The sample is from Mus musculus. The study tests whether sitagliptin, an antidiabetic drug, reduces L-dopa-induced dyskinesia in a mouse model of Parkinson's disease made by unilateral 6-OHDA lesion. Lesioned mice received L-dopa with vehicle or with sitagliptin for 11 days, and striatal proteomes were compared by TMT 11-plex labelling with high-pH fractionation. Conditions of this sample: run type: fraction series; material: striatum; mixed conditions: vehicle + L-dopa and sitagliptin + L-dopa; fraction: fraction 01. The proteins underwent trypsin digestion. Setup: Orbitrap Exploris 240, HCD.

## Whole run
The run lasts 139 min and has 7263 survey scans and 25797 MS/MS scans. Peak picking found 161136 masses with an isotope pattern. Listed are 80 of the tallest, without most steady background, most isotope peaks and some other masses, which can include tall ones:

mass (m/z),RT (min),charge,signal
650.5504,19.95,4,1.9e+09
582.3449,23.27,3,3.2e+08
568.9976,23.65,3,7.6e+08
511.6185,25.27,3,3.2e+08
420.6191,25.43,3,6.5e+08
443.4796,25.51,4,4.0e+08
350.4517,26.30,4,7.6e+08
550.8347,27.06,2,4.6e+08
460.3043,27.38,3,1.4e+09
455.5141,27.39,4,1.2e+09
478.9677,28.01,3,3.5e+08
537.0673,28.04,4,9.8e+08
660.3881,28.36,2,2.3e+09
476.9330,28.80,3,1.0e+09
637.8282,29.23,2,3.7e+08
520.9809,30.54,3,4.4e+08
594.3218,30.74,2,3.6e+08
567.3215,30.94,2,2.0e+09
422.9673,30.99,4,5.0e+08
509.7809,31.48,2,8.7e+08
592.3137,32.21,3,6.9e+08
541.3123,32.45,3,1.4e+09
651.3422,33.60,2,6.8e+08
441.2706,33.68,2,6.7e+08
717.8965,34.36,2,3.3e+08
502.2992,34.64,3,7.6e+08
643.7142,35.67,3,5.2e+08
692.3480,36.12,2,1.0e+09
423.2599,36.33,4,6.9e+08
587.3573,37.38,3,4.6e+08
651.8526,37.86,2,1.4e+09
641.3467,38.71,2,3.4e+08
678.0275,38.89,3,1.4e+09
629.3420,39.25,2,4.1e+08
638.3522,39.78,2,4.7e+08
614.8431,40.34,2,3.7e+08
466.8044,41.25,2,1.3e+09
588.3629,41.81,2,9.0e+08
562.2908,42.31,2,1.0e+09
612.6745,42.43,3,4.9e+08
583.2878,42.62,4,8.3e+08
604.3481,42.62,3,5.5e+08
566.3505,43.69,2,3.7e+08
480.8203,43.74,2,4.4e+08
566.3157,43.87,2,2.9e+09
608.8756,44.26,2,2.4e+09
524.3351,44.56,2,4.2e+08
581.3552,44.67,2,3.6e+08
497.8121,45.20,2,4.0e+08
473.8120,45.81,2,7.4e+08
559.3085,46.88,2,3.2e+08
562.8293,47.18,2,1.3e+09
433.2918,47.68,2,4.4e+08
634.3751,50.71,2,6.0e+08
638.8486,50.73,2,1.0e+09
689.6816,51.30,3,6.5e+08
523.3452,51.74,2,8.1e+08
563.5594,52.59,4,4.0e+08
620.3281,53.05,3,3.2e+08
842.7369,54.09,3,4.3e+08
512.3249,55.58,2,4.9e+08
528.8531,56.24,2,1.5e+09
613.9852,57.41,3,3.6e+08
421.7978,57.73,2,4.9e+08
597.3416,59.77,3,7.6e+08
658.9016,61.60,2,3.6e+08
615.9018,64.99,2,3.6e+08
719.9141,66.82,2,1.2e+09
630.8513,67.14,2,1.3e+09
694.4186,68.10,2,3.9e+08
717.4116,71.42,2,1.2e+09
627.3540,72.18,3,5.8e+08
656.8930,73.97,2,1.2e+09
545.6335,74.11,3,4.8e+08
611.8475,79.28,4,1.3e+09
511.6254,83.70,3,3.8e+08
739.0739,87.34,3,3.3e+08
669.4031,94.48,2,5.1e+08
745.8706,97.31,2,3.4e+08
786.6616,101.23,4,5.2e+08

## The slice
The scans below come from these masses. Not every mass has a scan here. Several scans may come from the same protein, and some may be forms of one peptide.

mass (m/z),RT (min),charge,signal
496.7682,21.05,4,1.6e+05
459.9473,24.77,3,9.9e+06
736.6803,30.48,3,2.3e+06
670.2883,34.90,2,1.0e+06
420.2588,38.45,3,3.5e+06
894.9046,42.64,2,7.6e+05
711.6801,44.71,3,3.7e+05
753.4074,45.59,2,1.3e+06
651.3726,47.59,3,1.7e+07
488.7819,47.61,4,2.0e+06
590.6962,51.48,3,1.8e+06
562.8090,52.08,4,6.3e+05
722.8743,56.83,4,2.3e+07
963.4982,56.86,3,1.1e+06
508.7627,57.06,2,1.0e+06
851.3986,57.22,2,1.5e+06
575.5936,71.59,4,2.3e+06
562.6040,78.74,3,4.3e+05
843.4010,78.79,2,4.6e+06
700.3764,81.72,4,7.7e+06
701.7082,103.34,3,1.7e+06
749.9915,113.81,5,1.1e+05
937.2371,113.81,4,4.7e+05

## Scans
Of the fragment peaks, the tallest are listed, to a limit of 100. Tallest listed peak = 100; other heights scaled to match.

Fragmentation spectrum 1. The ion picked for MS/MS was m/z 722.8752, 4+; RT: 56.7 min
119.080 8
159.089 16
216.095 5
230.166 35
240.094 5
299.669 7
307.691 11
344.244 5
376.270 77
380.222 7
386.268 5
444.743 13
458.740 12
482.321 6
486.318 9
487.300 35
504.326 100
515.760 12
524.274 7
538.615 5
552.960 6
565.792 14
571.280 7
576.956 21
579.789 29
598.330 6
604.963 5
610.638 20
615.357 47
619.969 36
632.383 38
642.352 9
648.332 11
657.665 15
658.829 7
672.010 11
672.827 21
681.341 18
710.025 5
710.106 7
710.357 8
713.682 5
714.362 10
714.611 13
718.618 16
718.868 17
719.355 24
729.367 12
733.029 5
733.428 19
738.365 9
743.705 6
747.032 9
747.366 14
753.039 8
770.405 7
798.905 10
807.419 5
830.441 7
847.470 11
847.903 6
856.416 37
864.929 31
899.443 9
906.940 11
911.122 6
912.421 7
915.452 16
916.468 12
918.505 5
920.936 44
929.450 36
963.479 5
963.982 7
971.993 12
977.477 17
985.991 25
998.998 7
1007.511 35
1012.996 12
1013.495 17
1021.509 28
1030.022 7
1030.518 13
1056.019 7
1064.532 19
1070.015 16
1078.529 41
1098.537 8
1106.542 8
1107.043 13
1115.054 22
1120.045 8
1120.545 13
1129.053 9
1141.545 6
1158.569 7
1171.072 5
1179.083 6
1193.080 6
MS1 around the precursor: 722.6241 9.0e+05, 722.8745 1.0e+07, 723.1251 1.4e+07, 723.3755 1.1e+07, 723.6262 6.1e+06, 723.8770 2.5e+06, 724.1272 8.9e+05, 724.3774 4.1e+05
What each peak is:
y_1 +K[+229.1629] 376.270
y_2 +Q 504.326
y_3 +Q 632.383
y_4 +T 733.428
y_5 +N 847.470
y_6 +A 918.505
b_1 +[+229.1629]-R 386.268
b_5 916.468
b_5++ 458.740
b_6 +N 1030.518
b_6++ 515.760
b_7 +Q 1158.569
b_7++ 579.789
b_8++ +W 672.827
b_9++ +L 729.367
b_10++ +R 807.419
b_10+++ 538.615
b_11++ +D 864.929
b_11+++ 576.956
b_12++ +E 929.450
b_12+++ 619.969
b_13++ +L 985.991
b_13+++ 657.665
b_14++ +A 1021.509
b_14+++ 681.341
b_15++ +N 1078.529
b_15+++ 719.355
b_16++ +T 1129.053
b_16+++ 753.039
b_17++ +Q 1193.080
y_2-H2O 486.318
y_2-NH3 487.300
y_3-NH3 615.357
y_5-NH3 830.441
y_16-H2O++ 1106.542
y_16-NH3++ 1107.043
b_2-NH3 482.321
b_3-NH3 642.352
b_4-NH3 770.405
b_5-NH3 899.443
b_6-NH3 1013.495
b_7-NH3 1141.545
b_7-NH3++ 571.280
b_10-NH3++ 798.905
b_11-NH3++ 856.416
b_12-NH3++ 920.936
b_13-NH3++ 977.477
b_14-NH3++ 1012.996
b_15-NH3++ 1070.015
b_16-H2O++ 1120.045
b_16-NH3++ 1120.545
parent-NH3++++ 718.618
internal NT 216.095
immonium W 159.089
intact tag 230.166
parent-NH3++++ isotope 718.868
Proposed peptide: [+229.1629]-RLC[+57.0215]QENQWLRDELANTQQK[+229.1629]
Estimated confidence: 99%
Runners-up: none close
Protein: Kinesin light chain 1 (Klc1, O88447)

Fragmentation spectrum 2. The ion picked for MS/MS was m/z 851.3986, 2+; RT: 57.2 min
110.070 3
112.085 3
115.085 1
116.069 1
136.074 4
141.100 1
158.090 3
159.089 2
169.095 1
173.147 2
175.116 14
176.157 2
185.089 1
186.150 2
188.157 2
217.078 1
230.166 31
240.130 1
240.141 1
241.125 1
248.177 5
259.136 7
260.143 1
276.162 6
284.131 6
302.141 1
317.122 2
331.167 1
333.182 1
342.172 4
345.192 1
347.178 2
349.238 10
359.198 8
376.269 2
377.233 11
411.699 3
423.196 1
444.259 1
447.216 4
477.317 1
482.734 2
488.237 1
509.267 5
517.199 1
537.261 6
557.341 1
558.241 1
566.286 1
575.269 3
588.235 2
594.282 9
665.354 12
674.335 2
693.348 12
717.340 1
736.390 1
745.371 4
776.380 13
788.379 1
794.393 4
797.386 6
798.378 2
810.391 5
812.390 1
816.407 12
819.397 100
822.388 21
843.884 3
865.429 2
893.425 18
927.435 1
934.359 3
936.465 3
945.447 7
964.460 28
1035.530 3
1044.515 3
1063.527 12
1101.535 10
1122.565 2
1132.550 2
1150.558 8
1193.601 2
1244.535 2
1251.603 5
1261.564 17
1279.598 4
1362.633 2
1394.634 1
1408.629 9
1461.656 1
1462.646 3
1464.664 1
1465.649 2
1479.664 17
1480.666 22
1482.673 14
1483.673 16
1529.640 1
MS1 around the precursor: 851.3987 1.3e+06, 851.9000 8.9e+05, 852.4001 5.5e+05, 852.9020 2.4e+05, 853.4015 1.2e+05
What each peak is:
y_1 +R 175.116
y_2 +T 276.162
y_3 +M[+15.9949] 423.196
b_1 +[+229.1629]-F 377.233
b_2 +C[+57.0215] 537.261
b_3 +G 594.282
b_4 +V 693.348
b_5 +E 822.388
b_6 +A 893.425
b_7 +A 964.460
b_8 +V 1063.527
b_9 +S 1150.558
b_10 +E 1279.598
y_1-NH3 158.090
y_2-NH3 259.136
y_3-CH4SO 359.198
y_4-CH4SO 488.237
y_5-CH4SO 575.269
y_6-CH4SO 674.335
y_7-CH4SO 745.371
y_8-CH4SO 816.407
y_9-CH4SO 945.447
y_10-CH4SO 1044.515
y_11-CH4SO 1101.535
y_12-CH4SO 1261.564
b_9-H2O 1132.550
b_11-CH4SO 1362.633
b_11-H2O 1408.629
a_1 349.238
a_2 509.267
a_3 566.286
a_4 665.354
a_5 794.393
a_6 865.429
a_7 936.465
a_8 1035.530
a_9 1122.565
a_10 1251.603
parent-CH4SO++ 819.397
internal C[+57.0215]GV 317.122
immonium R-NH3 112.085
intact tag 230.166
Proposed peptide: [+229.1629]-FC[+57.0215]GVEAAVSEM[+15.9949]TR
Estimated confidence: 99%
Runners-up: none close
Protein: Phosphoserine phosphatase (Psph, Q99LS3)

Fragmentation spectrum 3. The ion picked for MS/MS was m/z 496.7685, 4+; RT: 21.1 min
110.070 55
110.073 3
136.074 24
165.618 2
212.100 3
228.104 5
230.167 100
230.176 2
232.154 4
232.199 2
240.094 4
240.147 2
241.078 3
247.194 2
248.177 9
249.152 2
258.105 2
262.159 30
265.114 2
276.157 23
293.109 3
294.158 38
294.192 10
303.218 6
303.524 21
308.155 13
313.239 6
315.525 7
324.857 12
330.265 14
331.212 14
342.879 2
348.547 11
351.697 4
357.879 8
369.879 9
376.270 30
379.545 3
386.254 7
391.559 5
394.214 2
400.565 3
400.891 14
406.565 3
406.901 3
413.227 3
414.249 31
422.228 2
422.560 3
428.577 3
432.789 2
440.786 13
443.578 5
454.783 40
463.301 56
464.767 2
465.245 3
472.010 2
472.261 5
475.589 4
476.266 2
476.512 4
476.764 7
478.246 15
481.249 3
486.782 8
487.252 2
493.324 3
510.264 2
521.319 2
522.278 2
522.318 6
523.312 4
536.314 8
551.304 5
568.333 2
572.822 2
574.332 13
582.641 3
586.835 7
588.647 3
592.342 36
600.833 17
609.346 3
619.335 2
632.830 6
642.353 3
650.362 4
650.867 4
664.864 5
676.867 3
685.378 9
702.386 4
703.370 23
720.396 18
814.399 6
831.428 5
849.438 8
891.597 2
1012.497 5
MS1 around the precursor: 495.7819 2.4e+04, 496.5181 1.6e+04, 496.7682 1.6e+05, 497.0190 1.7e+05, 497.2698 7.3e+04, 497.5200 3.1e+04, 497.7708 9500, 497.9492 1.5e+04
What each peak is:
y_1 +K[+229.1629] 376.270
y_2 +S 463.301
y_2++ 232.154
y_3 +E 592.342
y_4 +Q 720.396
y_5 +E 849.438
y_6 +Y 1012.497
y_7++ +K[+229.1629] 685.378
b_1 +[+229.1629]-T 331.212
b_2 +M[+15.9949] 478.246
b_3++ +H 308.155
b_4++ +K[+229.1629] 486.782
b_4+++ 324.857
b_6++ +YE 632.830
b_6+++ 422.228
y_3-H2O 574.332
y_4-H2O 702.386
y_4-NH3 703.370
y_4-H2O++ 351.697
y_5-H2O 831.428
y_7-NH3++ 676.867
b_2-CH4SO 414.249
b_3-CH4SO 551.304
a_1 303.218
internal M[+15.9949]HK[+229.1629] 642.353
internal K[+229.1629]YE 650.362
immonium H 110.070
immonium Y 136.074
intact tag 230.167
b_6+++ isotope 422.560
Proposed peptide: [+229.1629]-TM[+15.9949]HK[+229.1629]YEQESK[+229.1629]
Estimated confidence: 99%
Runners-up: none close
Protein: HBS1-like protein (Hbs1l, Q69ZS7)

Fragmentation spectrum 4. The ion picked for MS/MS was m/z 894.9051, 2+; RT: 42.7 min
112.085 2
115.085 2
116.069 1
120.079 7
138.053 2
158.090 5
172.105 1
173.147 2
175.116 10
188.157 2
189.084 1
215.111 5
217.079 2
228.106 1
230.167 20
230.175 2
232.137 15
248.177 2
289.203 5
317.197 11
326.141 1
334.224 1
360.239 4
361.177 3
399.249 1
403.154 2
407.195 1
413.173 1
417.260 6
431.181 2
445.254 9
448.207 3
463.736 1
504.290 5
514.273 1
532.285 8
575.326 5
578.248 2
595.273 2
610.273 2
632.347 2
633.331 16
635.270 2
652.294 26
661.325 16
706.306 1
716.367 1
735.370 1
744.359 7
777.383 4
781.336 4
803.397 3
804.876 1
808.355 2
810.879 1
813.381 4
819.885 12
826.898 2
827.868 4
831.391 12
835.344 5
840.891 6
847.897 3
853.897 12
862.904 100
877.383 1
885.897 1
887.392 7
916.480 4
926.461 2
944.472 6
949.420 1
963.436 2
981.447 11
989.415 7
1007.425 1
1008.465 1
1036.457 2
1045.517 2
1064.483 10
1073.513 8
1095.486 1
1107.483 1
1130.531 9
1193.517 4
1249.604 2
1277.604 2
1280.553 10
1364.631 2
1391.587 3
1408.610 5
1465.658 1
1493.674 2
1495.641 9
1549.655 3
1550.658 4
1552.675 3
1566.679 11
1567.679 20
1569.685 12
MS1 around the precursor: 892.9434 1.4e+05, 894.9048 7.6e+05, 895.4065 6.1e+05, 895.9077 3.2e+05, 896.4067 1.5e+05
What each peak is:
y_1 +R 175.116
y_2 +G 232.137
y_3 +E 361.177
y_4 +S 448.207
y_5 +F 595.273
y_6 +G 652.294
y_7 +E 781.336
y_9 +SL 981.447
b_1 +[+229.1629]-S 317.197
b_2 +Q 445.254
b_3 +S 532.285
b_4 +E 661.325
b_5 +M[+15.9949] 808.355
b_7 +SL 1008.465
y_1-NH3 158.090
y_2-NH3 215.111
y_4-NH3 431.181
y_5-NH3 578.248
y_6-NH3 635.270
y_9-H2O 963.436
y_10-CH4SO 1064.483
y_11-CH4SO 1193.517
y_12-CH4SO 1280.553
y_13-CH4SO 1408.610
b_3-H2O 514.273
b_5-CH4SO 744.359
b_6-CH4SO 831.391
b_6-H2O 877.383
b_7-CH4SO 944.472
b_8-CH4SO 1073.513
b_9-CH4SO 1130.531
b_10-CH4SO 1277.604
b_11-CH4SO 1364.631
b_12-CH4SO 1493.674
a_1 289.203
a_2 417.260
a_3 504.290
a_4 633.331
parent-CH4SO++ 862.904
parent-H2O++ 885.897
immonium R-NH3 112.085
immonium F 120.079
intact tag 230.167
Proposed peptide: [+229.1629]-SQSEM[+15.9949]SLEGFSEGR
Estimated confidence: 99%
Runners-up: none close
Protein: Diacylglycerol lipase-alpha (Dagla, Q6WQJ1)

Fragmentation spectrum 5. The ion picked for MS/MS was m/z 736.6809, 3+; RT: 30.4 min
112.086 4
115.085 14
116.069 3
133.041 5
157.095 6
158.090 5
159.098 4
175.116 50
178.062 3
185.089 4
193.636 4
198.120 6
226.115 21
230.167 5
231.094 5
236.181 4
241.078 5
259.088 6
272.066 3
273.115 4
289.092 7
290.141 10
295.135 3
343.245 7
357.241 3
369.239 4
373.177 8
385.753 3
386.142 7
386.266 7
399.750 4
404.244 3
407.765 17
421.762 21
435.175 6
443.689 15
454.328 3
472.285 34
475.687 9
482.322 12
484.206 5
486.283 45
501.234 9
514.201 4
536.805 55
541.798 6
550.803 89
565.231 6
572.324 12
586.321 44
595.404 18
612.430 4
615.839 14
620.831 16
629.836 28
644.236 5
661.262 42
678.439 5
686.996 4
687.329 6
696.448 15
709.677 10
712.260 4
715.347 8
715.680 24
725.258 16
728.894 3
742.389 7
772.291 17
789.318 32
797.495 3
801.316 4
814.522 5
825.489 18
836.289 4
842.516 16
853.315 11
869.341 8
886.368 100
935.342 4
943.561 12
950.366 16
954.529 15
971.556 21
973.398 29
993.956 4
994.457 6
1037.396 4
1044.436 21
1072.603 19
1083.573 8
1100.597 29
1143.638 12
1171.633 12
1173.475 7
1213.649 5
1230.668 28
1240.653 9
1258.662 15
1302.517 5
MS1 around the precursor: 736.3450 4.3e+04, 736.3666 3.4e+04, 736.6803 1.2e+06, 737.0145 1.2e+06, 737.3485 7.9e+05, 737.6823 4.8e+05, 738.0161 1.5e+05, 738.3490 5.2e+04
What each peak is:
y_1 +R 175.116
y_2 +D 290.141
y_4 +QM[+15.9949] 565.231
y_5 +C[+57.0215] 725.258
y_6 +Q 853.315
y_7 +P 950.366
y_7++ 475.687
y_8 +S 1037.396
b_1 +[+229.1629]-R 386.266
b_1++ 193.636
b_3 +IL 612.430
b_4++ +T 357.241
b_5 +E 842.516
b_5++ 421.762
b_6 +E 971.556
b_6++ 486.283
b_7 +E 1100.597
b_7++ 550.803
b_8 +A 1171.633
b_8++ 586.321
b_9 +S 1258.662
b_9++ 629.836
b_11++ +PQ 742.389
y_1-NH3 158.090
y_2-NH3 273.115
y_3-CH4SO 373.177
y_4-CH4SO 501.234
y_5-CH4SO 661.262
y_6-CH4SO 789.318
y_6-NH3 836.289
y_7-CH4SO 886.368
y_7-CH4SO++ 443.689
y_8-CH4SO 973.398
y_9-CH4SO 1044.436
y_10-CH4SO 1173.475
y_11-CH4SO 1302.517
b_2-NH3 482.322
b_3-NH3 595.404
b_4-NH3 696.448
b_5-NH3 825.489
b_6-NH3 954.529
b_7-NH3 1083.573
b_7-H2O++ 541.798
b_9-H2O 1240.653
b_9-H2O++ 620.831
a_5 814.522
a_6 943.561
a_7 1072.603
a_8 1143.638
a_9 1230.668
parent-CH4SO+++ 715.347
internal SP-CO 157.095
internal SP 185.089
internal PQ-CO 198.120
internal PQ 226.115
internal TE 231.094
internal EE-H2O 241.078
internal EE 259.088
internal QC[+57.0215] 289.092
internal PQC[+57.0215] 386.142
internal PQC[+57.0215]Q 514.201
immonium R-NH3 112.086
immonium C(cam) 133.041
intact tag 230.167
Proposed peptide: [+229.1629]-RILTEEEASPQC[+57.0215]QM[+15.9949]DR
Estimated confidence: 99%
Runners-up: none close
Protein: NCK-interacting protein with SH3 domain (Nckipsd, Q9ESJ4)

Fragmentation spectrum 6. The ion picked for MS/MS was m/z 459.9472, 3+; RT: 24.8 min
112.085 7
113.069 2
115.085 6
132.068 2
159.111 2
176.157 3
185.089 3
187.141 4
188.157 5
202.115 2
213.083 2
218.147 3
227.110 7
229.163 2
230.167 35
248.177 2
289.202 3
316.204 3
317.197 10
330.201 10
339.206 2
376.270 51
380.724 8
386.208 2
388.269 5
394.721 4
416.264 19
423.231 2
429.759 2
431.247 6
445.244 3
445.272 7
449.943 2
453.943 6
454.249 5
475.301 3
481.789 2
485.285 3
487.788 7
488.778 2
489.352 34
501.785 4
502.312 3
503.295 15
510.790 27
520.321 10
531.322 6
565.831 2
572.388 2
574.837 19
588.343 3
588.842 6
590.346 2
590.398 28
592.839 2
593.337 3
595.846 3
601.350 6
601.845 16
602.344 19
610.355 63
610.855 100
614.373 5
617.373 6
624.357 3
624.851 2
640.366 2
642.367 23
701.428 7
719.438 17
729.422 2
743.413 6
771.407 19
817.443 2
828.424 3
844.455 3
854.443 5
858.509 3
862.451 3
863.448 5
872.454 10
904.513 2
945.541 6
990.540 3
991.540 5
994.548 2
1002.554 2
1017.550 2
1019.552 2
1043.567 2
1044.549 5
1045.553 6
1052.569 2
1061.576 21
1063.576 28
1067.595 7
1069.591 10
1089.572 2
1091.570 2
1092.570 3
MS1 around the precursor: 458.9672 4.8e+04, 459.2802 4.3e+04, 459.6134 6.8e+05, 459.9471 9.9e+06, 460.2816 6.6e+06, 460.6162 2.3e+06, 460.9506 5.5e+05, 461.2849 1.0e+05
What each peak is:
y_1 +K[+229.1629] 376.270
y_2 +L 489.352
y_3 +T 590.398
y_4 +E 719.438
y_6++ +SR 481.789
y_7++ +V 531.322
b_1 +[+229.1629]-S 317.197
b_2 +V 416.264
b_3 +S 503.295
b_4++ +R 330.201
b_5++ +E 394.721
b_6++ +T 445.244
b_7 +L 1002.554
b_7++ 501.785
y_3-H2O 572.388
y_4-H2O 701.428
y_5-NH3 858.509
y_5-NH3++ 429.759
y_6-NH3 945.541
b_3-H2O 485.285
b_4-NH3 642.367
b_5-NH3 771.407
b_5-NH3++ 386.208
b_6-NH3 872.454
a_1 289.202
a_2 388.269
a_3 475.301
parent-H2O+++ 453.943
immonium R-NH3 112.085
intact tag 230.167
Proposed peptide: [+229.1629]-SVSRETLK[+229.1629]
Estimated confidence: 99%
Runners-up: none close
Protein: Syndetin (Vps50, Q8CI71)

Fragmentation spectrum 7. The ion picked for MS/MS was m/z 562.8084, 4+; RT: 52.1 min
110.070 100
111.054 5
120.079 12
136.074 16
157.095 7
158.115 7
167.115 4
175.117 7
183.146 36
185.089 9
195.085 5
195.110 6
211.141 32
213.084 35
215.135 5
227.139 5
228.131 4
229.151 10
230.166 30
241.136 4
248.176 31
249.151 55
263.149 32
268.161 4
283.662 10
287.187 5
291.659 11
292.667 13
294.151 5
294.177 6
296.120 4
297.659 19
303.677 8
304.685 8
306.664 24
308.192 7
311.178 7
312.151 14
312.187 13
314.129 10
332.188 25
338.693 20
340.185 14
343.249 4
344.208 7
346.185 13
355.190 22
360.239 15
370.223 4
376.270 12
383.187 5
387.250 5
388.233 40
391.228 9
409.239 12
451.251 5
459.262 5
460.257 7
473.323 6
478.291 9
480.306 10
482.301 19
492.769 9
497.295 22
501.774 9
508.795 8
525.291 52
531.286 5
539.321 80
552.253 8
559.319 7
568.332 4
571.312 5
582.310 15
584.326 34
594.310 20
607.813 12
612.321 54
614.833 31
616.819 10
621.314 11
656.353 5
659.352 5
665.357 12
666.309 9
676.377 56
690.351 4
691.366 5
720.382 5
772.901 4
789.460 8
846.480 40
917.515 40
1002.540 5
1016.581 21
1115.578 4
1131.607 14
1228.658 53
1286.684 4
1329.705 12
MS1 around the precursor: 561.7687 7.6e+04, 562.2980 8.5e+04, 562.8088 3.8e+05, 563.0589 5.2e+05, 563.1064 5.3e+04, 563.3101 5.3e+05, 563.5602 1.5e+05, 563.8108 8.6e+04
What each peak is:
y_2 +PL 229.151
y_4 +PR 482.301
y_5 +G 539.321
y_6 +H 676.377
y_6++ 338.693
y_7 +L 789.460
y_8 +G 846.480
y_9 +A 917.515
y_9++ 459.262
y_10 +V 1016.581
y_10++ 508.795
y_11 +D 1131.607
y_12 +P 1228.658
y_12++ 614.833
y_13 +T 1329.705
y_13++ 665.357
b_1 +[+229.1629]-G 287.187
b_2 +T 388.233
b_3 +H 525.291
b_3++ 263.149
b_4 +S 612.321
b_4++ 306.664
b_5++ +P 355.190
b_7++ +PL 460.257
b_10++ +TPD 616.819
y_2-H2O 211.141
y_6-NH3 659.352
y_13-H2O++ 656.353
b_2-H2O 370.223
b_4-H2O 594.310
b_4-H2O++ 297.659
b_5-H2O 691.366
b_5-H2O++ 346.185
b_7-H2O++ 451.251
b_8-H2O 1002.540
b_8-H2O++ 501.774
b_10-H2O++ 607.813
a_2 360.239
a_3 497.295
a_4 584.326
internal SP-CO 157.095
internal PP-CO 167.115
internal SP 185.089
internal HG 195.085
internal PP 195.110
internal PD 213.084
internal LT 215.135
internal VAG 228.131
internal PLT-H2O 294.177
internal TPD-H2O 296.120
internal PPL 308.192
internal GPR 311.178
internal PDV 312.151
internal PLT 312.187
internal TPD 314.129
internal PDVA 383.187
internal PPLT 409.239
internal PPLTPD 621.314
immonium H 110.070
intact tag 230.166
Proposed peptide: [+229.1629]-GTHSPPLTPDVAGLHGPRPL
Estimated confidence: 99%
Runners-up: none close
Protein: Calpain-15 (Capn15, Q9JLG8)

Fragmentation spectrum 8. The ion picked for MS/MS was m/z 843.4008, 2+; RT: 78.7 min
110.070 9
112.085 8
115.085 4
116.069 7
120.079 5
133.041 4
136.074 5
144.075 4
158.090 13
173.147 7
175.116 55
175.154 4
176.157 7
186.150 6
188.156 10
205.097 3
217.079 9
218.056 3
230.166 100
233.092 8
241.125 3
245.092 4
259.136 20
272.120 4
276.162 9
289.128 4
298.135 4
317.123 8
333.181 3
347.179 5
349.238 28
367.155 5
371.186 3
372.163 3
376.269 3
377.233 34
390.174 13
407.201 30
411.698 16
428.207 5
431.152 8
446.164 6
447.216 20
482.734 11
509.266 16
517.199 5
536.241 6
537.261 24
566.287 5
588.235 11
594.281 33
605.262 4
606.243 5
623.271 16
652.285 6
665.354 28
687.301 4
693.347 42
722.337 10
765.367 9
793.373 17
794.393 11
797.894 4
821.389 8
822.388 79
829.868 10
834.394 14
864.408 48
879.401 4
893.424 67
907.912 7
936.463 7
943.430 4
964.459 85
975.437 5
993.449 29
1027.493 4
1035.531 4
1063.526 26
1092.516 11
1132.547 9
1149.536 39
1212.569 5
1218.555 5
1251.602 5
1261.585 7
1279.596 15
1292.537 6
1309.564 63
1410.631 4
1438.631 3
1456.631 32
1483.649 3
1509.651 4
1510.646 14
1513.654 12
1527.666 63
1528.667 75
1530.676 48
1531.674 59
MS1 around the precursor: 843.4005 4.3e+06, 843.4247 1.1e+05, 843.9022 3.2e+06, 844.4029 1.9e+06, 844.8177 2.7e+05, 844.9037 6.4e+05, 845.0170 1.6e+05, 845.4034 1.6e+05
Compared with scan 2, the neutral mass is about 16.00 Da lighter. The peaks in common include that scan's b_4, b_5, b_6, b_7, b_8, b_10, y_1 and y_2. Shifted by that mass: that scan's y_3 to 407.201.
What each peak is:
y_1 +R 175.116
y_2 +T 276.162
y_3 +M 407.201
y_4 +E 536.241
y_5 +S 623.271
y_6 +V 722.337
y_7 +A 793.373
y_8 +A 864.408
y_9 +E 993.449
y_10 +V 1092.516
y_11 +G 1149.536
y_12 +C[+57.0215] 1309.564
b_1 +[+229.1629]-F 377.233
b_2 +C[+57.0215] 537.261
b_3 +G 594.281
b_4 +V 693.347
b_5 +E 822.388
b_6 +A 893.424
b_7 +A 964.459
b_8 +V 1063.526
b_10 +SE 1279.596
b_11 +M 1410.631
y_1-NH3 158.090
y_2-NH3 259.136
y_3-NH3 390.174
y_5-H2O 605.262
y_5-NH3 606.243
y_9-H2O 975.437
y_12-NH3 1292.537
b_9-H2O 1132.547
b_10-H2O 1261.585
a_1 349.238
a_2 509.266
a_3 566.287
a_4 665.354
a_5 794.393
a_7 936.463
a_8 1035.531
a_10 1251.602
parent-H2O++ 834.394
internal MT-CO 205.097
internal SE 217.079
internal C[+57.0215]G 218.056
internal MT 233.092
internal EAA 272.120
internal C[+57.0215]GV 317.123
internal VEAA 371.186
internal C[+57.0215]GVE 446.164
immonium R-NH3 112.085
immonium F 120.079
immonium C(cam) 133.041
intact tag 230.166
Proposed peptide: [+229.1629]-FC[+57.0215]GVEAAVSEMTR
Estimated confidence: 99%
Runners-up: none close
Protein: Phosphoserine phosphatase (Psph, Q99LS3)

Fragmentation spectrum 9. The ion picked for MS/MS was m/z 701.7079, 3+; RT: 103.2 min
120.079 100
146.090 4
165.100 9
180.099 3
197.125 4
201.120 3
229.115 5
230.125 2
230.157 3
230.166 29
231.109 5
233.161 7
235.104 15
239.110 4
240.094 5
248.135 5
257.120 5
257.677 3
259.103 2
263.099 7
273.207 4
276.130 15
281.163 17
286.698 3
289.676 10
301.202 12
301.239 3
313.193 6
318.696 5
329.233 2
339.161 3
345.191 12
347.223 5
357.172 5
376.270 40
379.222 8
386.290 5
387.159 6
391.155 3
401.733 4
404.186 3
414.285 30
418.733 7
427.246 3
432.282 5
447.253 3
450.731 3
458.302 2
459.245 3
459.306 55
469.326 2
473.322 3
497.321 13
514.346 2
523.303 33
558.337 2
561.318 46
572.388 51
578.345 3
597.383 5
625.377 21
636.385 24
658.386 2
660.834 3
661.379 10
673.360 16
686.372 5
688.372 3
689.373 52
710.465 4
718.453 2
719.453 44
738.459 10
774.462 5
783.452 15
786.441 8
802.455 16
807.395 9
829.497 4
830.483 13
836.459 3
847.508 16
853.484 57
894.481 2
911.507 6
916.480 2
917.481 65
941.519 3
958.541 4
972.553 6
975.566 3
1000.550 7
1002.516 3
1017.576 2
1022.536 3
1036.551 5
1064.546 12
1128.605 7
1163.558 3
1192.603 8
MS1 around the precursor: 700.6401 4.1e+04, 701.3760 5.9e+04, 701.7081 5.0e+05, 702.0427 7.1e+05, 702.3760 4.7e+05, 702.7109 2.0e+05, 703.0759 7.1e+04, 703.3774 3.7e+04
What each peak is:
y_1 +K[+229.1629] 376.270
y_2 +M[+15.9949] 523.303
y_3 +L 636.385
y_3++ 318.696
y_4 +F 783.452
y_5 +Q 911.507
b_1 +[+229.1629]-A 301.202
b_2 +L 414.285
b_3 +M[+15.9949] 561.318
b_4 +Q 689.373
b_5 +L 802.455
b_6 +D 917.481
b_7 +F 1064.546
b_8 +Q 1192.603
y_2-CH4SO 459.306
y_3-CH4SO 572.388
y_3-CH4SO++ 286.698
y_4-CH4SO 719.453
y_5-CH4SO 847.508
y_5-NH3 894.481
y_6-CH4SO 975.566
y_6-NH3 1022.536
b_3-CH4SO 497.321
b_4-CH4SO 625.377
b_5-CH4SO 738.459
b_6-CH4SO 853.484
b_7-CH4SO 1000.550
b_8-CH4SO 1128.605
a_1 273.207
a_2 386.290
a_4 661.379
a_5 774.462
a_7 1036.551
internal LD-CO 201.120
internal LD 229.115
internal DF-CO 235.104
internal FQ-CO 248.135
internal QQ 257.120
internal DF 263.099
internal FQ 276.130
internal QLD 357.172
internal DFQ 391.155
internal FQQ 404.186
immonium F 120.079
intact tag 230.166
Proposed peptide: [+229.1629]-ALM[+15.9949]QLDFQQFLM[+15.9949]K[+229.1629]
Estimated confidence: 99%
Runners-up: none close
Protein: Syndetin (Vps50, Q8CI71)

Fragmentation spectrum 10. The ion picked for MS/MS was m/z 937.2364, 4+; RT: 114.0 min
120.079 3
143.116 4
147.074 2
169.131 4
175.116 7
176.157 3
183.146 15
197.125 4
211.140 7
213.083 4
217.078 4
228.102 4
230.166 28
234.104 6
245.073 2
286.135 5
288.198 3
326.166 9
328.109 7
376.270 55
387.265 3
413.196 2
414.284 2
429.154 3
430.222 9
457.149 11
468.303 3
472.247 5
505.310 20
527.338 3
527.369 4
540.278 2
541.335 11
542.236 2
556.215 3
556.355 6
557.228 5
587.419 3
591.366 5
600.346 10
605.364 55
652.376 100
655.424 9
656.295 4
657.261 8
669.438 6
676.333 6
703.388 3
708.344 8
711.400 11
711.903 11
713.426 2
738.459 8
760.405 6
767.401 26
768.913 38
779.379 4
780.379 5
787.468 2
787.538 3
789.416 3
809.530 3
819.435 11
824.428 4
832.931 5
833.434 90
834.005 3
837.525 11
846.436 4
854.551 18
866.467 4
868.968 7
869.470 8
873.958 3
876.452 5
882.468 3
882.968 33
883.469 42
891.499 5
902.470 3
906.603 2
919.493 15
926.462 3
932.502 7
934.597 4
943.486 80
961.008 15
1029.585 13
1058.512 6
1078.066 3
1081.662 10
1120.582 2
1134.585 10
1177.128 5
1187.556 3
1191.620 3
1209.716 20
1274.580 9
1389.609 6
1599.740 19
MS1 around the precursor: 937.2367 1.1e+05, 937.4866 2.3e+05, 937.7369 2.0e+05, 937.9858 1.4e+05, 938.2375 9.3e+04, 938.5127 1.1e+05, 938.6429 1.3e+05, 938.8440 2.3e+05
What each peak is:
y_1 +R 175.116
y_2 +I 288.198
y_3 +V 387.265
y_5 +C[+57.0215]E 676.333
y_6 +L 789.416
y_7 +G 846.436
y_8 +P 943.486
y_8++ 472.247
y_9 +D 1058.512
y_10 +E 1187.556
y_11 +S 1274.580
y_12 +D 1389.609
y_14 +PL 1599.740
b_1 +[+229.1629]-K[+229.1629] 587.419
b_3 +VT 787.538
b_4 +F 934.597
b_5 +F 1081.662
b_5++ 541.335
b_6 +Q 1209.716
b_6++ 605.364
b_8++ +PD 711.400
b_9++ +D 768.913
b_10++ +E 833.434
b_11++ +V 882.968
b_12++ +V 932.502
b_13++ +G 961.008
y_8-NH3 926.462
b_9-NH3++ 760.405
b_10-H2O++ 824.428
b_11-H2O++ 873.958
a_4 906.603
internal LP-CO 183.146
internal LP 211.140
internal PD 213.083
internal SE 217.078
internal DE 245.073
internal PLD 326.166
internal PDD 328.109
internal PLDS 413.196
internal SEDP 429.154
internal PDDE 457.149
internal PLDSE 542.236
internal PDDEV 556.215
internal PGLC[+57.0215]E 557.228
internal PGLC[+57.0215]EV 656.295
internal PLDSED 657.261
immonium F 120.079
intact tag 230.166
b_8++ isotope 711.903
b_11++ isotope 883.469
Proposed peptide: [+229.1629]-K[+229.1629]VTFFQPDDEVVGILPLDSEDPGLC[+57.0215]EVIR
Estimated confidence: 99%
Runners-up: none close
Protein: Quinone oxidoreductase-like protein 1 (Cryzl1, Q921W4)

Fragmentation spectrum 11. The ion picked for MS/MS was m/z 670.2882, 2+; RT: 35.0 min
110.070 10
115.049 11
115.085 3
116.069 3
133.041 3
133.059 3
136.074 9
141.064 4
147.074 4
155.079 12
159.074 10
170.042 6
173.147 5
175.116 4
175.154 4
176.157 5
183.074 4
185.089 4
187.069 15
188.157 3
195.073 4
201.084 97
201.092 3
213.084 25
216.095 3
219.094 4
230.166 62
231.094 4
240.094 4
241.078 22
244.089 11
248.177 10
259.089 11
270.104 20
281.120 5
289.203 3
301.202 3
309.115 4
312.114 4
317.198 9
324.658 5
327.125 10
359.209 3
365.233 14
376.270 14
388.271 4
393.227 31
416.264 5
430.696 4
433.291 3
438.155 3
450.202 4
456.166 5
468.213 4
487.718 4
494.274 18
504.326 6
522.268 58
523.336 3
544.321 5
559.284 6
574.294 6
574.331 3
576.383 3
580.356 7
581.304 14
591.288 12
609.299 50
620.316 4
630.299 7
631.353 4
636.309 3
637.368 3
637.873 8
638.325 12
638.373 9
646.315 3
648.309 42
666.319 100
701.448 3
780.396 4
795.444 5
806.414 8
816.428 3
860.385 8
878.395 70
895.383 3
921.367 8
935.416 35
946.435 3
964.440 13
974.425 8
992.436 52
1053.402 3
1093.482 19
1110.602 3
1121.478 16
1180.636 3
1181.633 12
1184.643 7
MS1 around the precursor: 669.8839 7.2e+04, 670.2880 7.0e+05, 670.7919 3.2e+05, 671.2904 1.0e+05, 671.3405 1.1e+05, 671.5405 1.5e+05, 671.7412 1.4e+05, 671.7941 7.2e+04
What each peak is:
y_2 +EA 219.094
b_1 +[+229.1629]-Y 393.227
b_2 +E 522.268
b_3 +S 609.299
b_4 +G 666.319
b_6 +PD 878.395
b_7 +G 935.416
b_8 +G 992.436
b_9 +E 1121.478
y_2-H2O 201.084
b_3-H2O 591.288
b_4-H2O 648.309
b_6-H2O 860.385
b_8-H2O 974.425
a_1 365.233
a_2 494.274
a_3 581.304
a_4 638.325
a_8 964.440
a_9 1093.482
internal GG 115.049
internal GP 155.079
internal GE-CO 159.074
internal PD-CO 185.089
internal GE 187.069
internal PD 213.084
internal EE-CO 231.094
internal EE-H2O 241.078
internal GGE 244.089
internal EE 259.089
internal GPD 270.104
internal GPDG 327.125
internal PDGGE 456.166
immonium Y 136.074
intact tag 230.166
Proposed peptide: [+229.1629]-YESGPDGGEEA
Estimated confidence: 99%
Runners-up: none close
Protein: Kinesin light chain 1 (Klc1, O88447)

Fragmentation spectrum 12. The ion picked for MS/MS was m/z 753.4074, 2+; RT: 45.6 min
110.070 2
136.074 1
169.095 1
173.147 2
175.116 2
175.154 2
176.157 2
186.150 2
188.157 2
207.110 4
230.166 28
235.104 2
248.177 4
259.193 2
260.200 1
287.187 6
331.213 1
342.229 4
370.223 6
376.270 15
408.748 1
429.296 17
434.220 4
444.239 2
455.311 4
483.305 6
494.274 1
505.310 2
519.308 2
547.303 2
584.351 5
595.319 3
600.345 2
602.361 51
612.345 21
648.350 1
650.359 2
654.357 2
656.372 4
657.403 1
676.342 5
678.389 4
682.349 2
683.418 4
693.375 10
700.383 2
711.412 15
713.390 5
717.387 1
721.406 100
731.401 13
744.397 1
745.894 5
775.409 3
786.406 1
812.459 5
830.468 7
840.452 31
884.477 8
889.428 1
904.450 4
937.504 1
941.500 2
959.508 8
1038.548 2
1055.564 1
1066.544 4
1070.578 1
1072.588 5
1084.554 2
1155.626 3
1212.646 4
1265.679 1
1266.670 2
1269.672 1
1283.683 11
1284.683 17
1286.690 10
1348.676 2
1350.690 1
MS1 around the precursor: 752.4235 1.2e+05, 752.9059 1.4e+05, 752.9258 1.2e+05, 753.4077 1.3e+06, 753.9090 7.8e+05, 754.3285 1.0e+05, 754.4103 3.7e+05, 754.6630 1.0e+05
What each peak is:
y_1 +K[+229.1629] 376.270
y_2 +E 505.310
y_3 +P 602.361
y_4 +E 731.401
y_5 +V 830.468
y_6 +E 959.508
y_7 +I 1072.588
b_1 +[+229.1629]-G 287.187
b_2 +M[+15.9949] 434.220
b_3 +I 547.303
b_4 +E 676.342
b_5 +V 775.409
b_6 +E 904.450
y_3-H2O 584.351
y_4-H2O 713.390
y_5-H2O 812.459
y_6-H2O 941.500
y_7-NH3 1055.564
y_8-CH4SO 1155.626
b_2-CH4SO 370.223
b_3-CH4SO 483.305
b_4-CH4SO 612.345
b_5-CH4SO 711.412
b_6-CH4SO 840.452
b_7-CH4SO 937.504
b_8-CH4SO 1066.544
a_1 259.193
a_3 519.308
a_4 648.350
parent-CH4SO++ 721.406
parent-H2O++ 744.397
intact tag 230.166
Proposed peptide: [+229.1629]-GM[+15.9949]IEVEPEK[+229.1629]
Estimated confidence: 99%
Runners-up: none close
Protein: Serine/threonine-protein kinase BRSK1 (Brsk1, Q5RJI5)

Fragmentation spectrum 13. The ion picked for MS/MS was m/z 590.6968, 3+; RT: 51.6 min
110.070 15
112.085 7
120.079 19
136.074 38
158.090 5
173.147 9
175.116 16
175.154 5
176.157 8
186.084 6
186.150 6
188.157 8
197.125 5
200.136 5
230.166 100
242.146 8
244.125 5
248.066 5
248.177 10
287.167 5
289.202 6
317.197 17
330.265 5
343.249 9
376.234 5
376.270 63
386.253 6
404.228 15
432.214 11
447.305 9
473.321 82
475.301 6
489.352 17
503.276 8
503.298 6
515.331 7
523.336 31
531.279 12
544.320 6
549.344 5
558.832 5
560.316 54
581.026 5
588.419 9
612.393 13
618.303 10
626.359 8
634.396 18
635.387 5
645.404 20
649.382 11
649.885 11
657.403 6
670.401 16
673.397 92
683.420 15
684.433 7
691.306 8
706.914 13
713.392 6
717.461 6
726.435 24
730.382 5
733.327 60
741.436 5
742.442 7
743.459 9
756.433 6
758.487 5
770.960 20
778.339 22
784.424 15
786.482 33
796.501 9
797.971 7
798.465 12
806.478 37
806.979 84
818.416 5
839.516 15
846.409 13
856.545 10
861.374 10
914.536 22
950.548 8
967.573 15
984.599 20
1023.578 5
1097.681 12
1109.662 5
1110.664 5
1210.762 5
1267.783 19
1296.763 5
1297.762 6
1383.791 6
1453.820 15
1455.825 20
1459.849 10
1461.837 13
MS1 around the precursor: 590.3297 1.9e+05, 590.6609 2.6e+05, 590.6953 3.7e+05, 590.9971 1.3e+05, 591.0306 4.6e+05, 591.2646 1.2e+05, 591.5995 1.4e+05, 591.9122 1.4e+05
What each peak is:
y_1 +K[+229.1629] 376.270
y_2 +P 473.321
y_4 +NR 743.459
y_5 +L 856.545
y_6 +Q 984.599
y_7 +I 1097.681
y_7++ 549.344
y_8 +L 1210.762
y_9 +G 1267.783
y_9++ 634.396
b_1 +[+229.1629]-S 317.197
b_2 +S 404.228
b_3 +V 503.298
b_4 +G 560.316
b_5 +L 673.397
b_6 +I 786.482
b_7 +Q 914.536
b_10 +LNR 1297.762
b_10++ 649.382
y_3-NH3 612.393
y_4-NH3 726.435
y_5-NH3 839.516
y_6-NH3 967.573
a_1 289.202
a_2 376.234
a_3 475.301
a_5 645.404
a_6 758.487
internal SVG 244.125
immonium R-NH3 112.085
intact tag 230.166
b_10++ isotope 649.885
Proposed peptide: [+229.1629]-SSVGLIQLNRPK[+229.1629]
Estimated confidence: 99%
Runners-up: none close
Protein: Enoyl-CoA hydratase, mitochondrial (Echs1, Q8BH95)

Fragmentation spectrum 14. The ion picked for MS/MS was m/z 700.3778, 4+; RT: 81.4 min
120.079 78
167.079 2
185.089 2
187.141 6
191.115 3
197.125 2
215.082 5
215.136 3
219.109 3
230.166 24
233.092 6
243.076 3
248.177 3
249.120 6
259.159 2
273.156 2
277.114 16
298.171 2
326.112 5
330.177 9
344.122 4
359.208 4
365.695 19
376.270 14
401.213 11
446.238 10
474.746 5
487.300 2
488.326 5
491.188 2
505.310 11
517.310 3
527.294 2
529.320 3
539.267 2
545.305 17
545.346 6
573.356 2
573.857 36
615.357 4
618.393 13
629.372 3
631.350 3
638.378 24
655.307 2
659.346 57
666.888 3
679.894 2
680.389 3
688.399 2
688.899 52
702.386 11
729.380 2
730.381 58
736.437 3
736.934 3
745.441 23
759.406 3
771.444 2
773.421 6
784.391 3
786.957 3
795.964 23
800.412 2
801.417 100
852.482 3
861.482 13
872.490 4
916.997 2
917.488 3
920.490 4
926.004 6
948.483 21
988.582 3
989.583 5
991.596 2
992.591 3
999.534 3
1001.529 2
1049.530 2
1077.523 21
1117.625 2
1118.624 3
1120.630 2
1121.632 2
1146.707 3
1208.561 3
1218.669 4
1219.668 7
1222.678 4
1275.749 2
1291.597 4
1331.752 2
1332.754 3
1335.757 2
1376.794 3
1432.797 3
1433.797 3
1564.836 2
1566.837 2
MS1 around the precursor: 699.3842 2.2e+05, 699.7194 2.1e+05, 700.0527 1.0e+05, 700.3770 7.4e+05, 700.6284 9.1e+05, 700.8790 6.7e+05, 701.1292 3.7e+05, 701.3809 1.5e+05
What each peak is:
y_1 +K[+229.1629] 376.270
y_2 +E 505.310
y_3 +L 618.393
y_4++ +K[+229.1629] 488.326
y_5++ +N 545.346
y_6 +G 1146.707
y_6++ 573.857
y_7 +E 1275.749
y_7++ 638.378
y_8 +T 1376.794
y_8++ 688.899
y_9++ +L 745.441
y_10++ +T 795.964
y_11++ +M 861.482
y_12++ +E 926.004
y_13++ +F 999.534
b_1 +[+229.1629]-E 359.208
b_2 +S 446.238
b_3 +V 545.305
b_4 +N 659.346
b_5 +A 730.381
b_6 +A 801.417
b_7 +F 948.483
b_8 +E 1077.523
b_9 +M 1208.561
y_2-H2O 487.300
y_7-H2O++ 629.372
y_8-H2O++ 679.894
y_8-NH3++ 680.389
y_9-H2O++ 736.437
y_9-NH3++ 736.934
y_10-H2O++ 786.957
y_11-H2O++ 852.482
y_12-H2O++ 916.997
y_12-NH3++ 917.488
b_3-H2O 527.294
b_6-NH3 784.391
b_10-H2O 1291.597
a_3 517.310
a_4 631.350
a_5 702.386
a_6 773.421
a_7 920.490
a_8 1049.530
internal TL-CO 187.141
internal AF-CO 191.115
internal TL-H2O 197.125
internal MT-H2O 215.082
internal TL 215.136
internal AF 219.109
internal MT 233.092
internal FE-CO 249.120
internal FE 277.114
internal GNK[+229.1629] 529.320
immonium F 120.079
intact tag 230.166
Proposed peptide: [+229.1629]-ESVNAAFEMTLTEGNK[+229.1629]LEK[+229.1629]
Estimated confidence: 99%
Runners-up: none close
Protein: Enoyl-CoA hydratase, mitochondrial (Echs1, Q8BH95)

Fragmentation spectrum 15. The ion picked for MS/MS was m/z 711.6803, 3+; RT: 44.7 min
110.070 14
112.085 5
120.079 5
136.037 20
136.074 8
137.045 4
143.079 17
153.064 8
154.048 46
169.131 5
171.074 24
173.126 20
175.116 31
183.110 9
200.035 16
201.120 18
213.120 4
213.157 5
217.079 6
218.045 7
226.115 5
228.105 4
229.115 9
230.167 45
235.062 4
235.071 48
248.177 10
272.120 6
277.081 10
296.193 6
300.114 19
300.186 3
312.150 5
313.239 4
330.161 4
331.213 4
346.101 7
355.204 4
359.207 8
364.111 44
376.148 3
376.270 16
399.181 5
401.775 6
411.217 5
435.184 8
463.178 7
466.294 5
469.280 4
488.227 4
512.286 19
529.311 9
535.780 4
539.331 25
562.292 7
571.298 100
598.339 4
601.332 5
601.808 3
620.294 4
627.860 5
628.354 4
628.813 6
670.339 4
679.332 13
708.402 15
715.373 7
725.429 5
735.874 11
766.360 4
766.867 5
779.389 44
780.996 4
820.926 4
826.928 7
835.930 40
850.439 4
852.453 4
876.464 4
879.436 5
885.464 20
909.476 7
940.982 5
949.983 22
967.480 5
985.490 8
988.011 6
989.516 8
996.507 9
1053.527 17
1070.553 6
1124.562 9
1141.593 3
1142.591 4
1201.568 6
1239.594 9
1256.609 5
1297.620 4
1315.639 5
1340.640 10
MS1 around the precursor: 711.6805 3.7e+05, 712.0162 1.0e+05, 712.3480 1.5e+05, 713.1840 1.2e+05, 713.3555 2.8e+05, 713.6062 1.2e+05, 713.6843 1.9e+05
What each peak is:
y_1 +R 175.116
y_2 +R 331.213
y_4 +PT 529.311
y_6 +PV 725.429
y_11 1070.553
y_11++ 535.780
y_12 +A 1141.593
y_12++ 571.298
y_13 +D 1256.609
y_13++ 628.813
y_14++ +T 679.332
y_15++ +I 735.874
y_16++ +S 779.389
y_17++ +L 835.930
y_18++ +V 885.464
y_19++ +E 949.983
b_2 +SM[+15.9949] 235.071
b_3 +E 364.111
b_4 +V 463.178
y_4-NH3 512.286
y_6-NH3 708.402
y_8-NH3 852.453
y_9-NH3 909.476
y_10-NH3 996.507
y_11-NH3 1053.527
y_12-NH3 1124.562
y_12-H2O++ 562.292
y_13-NH3 1239.594
y_13-NH3++ 620.294
y_14-NH3 1340.640
y_17-H2O++ 826.928
y_18-H2O++ 876.464
y_19-H2O++ 940.982
b_2-CH4SO 171.074
b_3-CH4SO 300.114
b_3-H2O 346.101
b_4-CH4SO 399.181
a_4 435.184
internal LS-CO 173.126
internal LS-H2O 183.110
internal LS 201.120
internal VL 213.157
internal TD 217.079
internal EV 229.115
internal M[+15.9949]E 277.081
internal VLS 300.186
internal ITD-H2O 312.150
internal ITD 330.161
internal PTR 355.204
internal M[+15.9949]EV 376.148
immonium R-NH3 112.085
y_12 isotope 1142.591
Proposed peptide: SM[+15.9949]EVLSITDAGSGGSPVPTRR
Estimated confidence: 99%
Runners-up: none close
Protein: Serine/threonine-protein kinase BRSK1 (Brsk1, Q5RJI5)

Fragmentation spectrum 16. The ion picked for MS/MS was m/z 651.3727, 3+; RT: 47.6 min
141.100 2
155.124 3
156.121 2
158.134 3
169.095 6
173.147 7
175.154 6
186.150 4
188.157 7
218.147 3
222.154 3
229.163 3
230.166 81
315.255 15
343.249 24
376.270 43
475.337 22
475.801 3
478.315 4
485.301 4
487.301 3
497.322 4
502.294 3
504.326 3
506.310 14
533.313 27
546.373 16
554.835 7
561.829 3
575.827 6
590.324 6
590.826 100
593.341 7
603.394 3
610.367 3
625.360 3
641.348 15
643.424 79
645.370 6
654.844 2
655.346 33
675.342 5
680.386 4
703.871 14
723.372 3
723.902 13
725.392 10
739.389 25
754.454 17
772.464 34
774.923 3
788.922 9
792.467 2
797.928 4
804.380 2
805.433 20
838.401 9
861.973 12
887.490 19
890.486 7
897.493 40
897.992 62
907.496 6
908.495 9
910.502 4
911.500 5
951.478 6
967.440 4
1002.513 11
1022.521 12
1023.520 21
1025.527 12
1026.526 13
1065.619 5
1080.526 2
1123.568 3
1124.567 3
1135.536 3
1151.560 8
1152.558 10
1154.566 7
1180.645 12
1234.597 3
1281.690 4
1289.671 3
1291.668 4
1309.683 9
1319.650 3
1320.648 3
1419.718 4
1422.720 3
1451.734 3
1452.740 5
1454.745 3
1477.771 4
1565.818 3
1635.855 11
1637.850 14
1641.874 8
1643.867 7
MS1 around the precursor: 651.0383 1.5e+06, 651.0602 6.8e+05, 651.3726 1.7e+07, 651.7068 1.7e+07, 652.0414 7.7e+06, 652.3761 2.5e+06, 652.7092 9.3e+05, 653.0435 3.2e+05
What each peak is:
y_1 +K[+229.1629] 376.270
y_2 +V 475.337
y_3 +A 546.373
y_4 +P 643.424
y_5 +E 772.464
y_6 +D 887.490
y_7 +D 1002.513
y_8++ +K[+229.1629] 680.386
y_9++ +S 723.902
y_10++ +Y 805.433
b_1 +[+229.1629]-L 343.249
b_2 +Y 506.310
b_3 +S 593.341
b_4++ +K[+229.1629] 475.801
b_5 +D 1065.619
b_5++ 533.313
b_6 +D 1180.645
b_6++ 590.826
b_7 +E 1309.683
b_7++ 655.346
b_8++ +P 703.871
b_9 +A 1477.771
b_9++ 739.389
b_10++ +V 788.922
y_5-H2O 754.454
b_7-H2O 1291.668
a_1 315.255
a_2 478.315
a_7 1281.690
parent-H2O+++ 645.370
internal PA-CO 141.100
internal PA 169.095
internal SK[+229.1629]DD 675.342
internal YSK[+229.1629]D 723.372
intact tag 230.166
Proposed peptide: [+229.1629]-LYSK[+229.1629]DDEPAVK[+229.1629]
Estimated confidence: 99%
Runners-up: none close
Protein: Quinone oxidoreductase-like protein 1 (Cryzl1, Q921W4)

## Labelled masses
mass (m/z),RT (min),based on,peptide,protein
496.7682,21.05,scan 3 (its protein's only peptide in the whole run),[+229.1629]-TM[+15.9949]HK[+229.1629]YEQESK[+229.1629],Hbs1l (rests on one peptide)
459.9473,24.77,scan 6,[+229.1629]-SVSRETLK[+229.1629],Vps50
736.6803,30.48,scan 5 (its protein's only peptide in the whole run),[+229.1629]-RILTEEEASPQC[+57.0215]QM[+15.9949]DR,Nckipsd (rests on one peptide)
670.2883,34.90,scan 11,[+229.1629]-YESGPDGGEEA,Klc1
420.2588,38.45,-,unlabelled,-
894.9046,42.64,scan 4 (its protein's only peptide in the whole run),[+229.1629]-SQSEM[+15.9949]SLEGFSEGR,Dagla (rests on one peptide)
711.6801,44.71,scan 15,SM[+15.9949]EVLSITDAGSGGSPVPTRR,Brsk1
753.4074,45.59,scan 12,[+229.1629]-GM[+15.9949]IEVEPEK[+229.1629],Brsk1
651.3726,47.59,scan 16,[+229.1629]-LYSK[+229.1629]DDEPAVK[+229.1629],Cryzl1
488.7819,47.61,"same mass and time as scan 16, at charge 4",[+229.1629]-LYSK[+229.1629]DDEPAVK[+229.1629],Cryzl1
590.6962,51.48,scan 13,[+229.1629]-SSVGLIQLNRPK[+229.1629],Echs1
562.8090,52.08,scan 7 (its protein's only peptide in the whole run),[+229.1629]-GTHSPPLTPDVAGLHGPRPL,Capn15 (rests on one peptide)
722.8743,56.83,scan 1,[+229.1629]-RLC[+57.0215]QENQWLRDELANTQQK[+229.1629],Klc1
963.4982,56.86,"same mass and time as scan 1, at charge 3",[+229.1629]-RLC[+57.0215]QENQWLRDELANTQQK[+229.1629],Klc1
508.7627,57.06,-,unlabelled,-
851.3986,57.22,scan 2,[+229.1629]-FC[+57.0215]GVEAAVSEM[+15.9949]TR,Psph
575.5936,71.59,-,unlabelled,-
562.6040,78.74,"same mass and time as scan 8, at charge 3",[+229.1629]-FC[+57.0215]GVEAAVSEMTR,Psph
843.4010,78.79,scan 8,[+229.1629]-FC[+57.0215]GVEAAVSEMTR,Psph
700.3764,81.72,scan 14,[+229.1629]-ESVNAAFEMTLTEGNK[+229.1629]LEK[+229.1629],Echs1
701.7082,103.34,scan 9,[+229.1629]-ALM[+15.9949]QLDFQQFLM[+15.9949]K[+229.1629],Vps50
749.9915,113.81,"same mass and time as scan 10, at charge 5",[+229.1629]-K[+229.1629]VTFFQPDDEVVGILPLDSEDPGLC[+57.0215]EVIR,Cryzl1
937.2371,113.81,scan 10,[+229.1629]-K[+229.1629]VTFFQPDDEVVGILPLDSEDPGLC[+57.0215]EVIR,Cryzl1

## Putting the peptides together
- Scans 1 and 11: 2 peptides of Kinesin light chain 1 (Klc1, O88447). These scans cover residues 112-130 and 531-541 of its 541 residues.
- Scans 6 and 9: 2 peptides of Syndetin (Vps50, Q8CI71). These scans cover residues 583-590 and 875-887 of its 964 residues.
- Scans 10 and 16: 2 peptides of Quinone oxidoreductase-like protein 1 (Cryzl1, Q921W4). These scans cover residues 76-104 and 228-238 of its 348 residues.
- Scans 12 and 15: 2 peptides of Serine/threonine-protein kinase BRSK1 (Brsk1, Q5RJI5). These scans cover residues 264-272 and 399-419 of its 778 residues.
- Scans 13 and 14: 2 peptides of Enoyl-CoA hydratase, mitochondrial (Echs1, Q8BH95). These scans cover residues 45-56 and 242-260 of its 290 residues.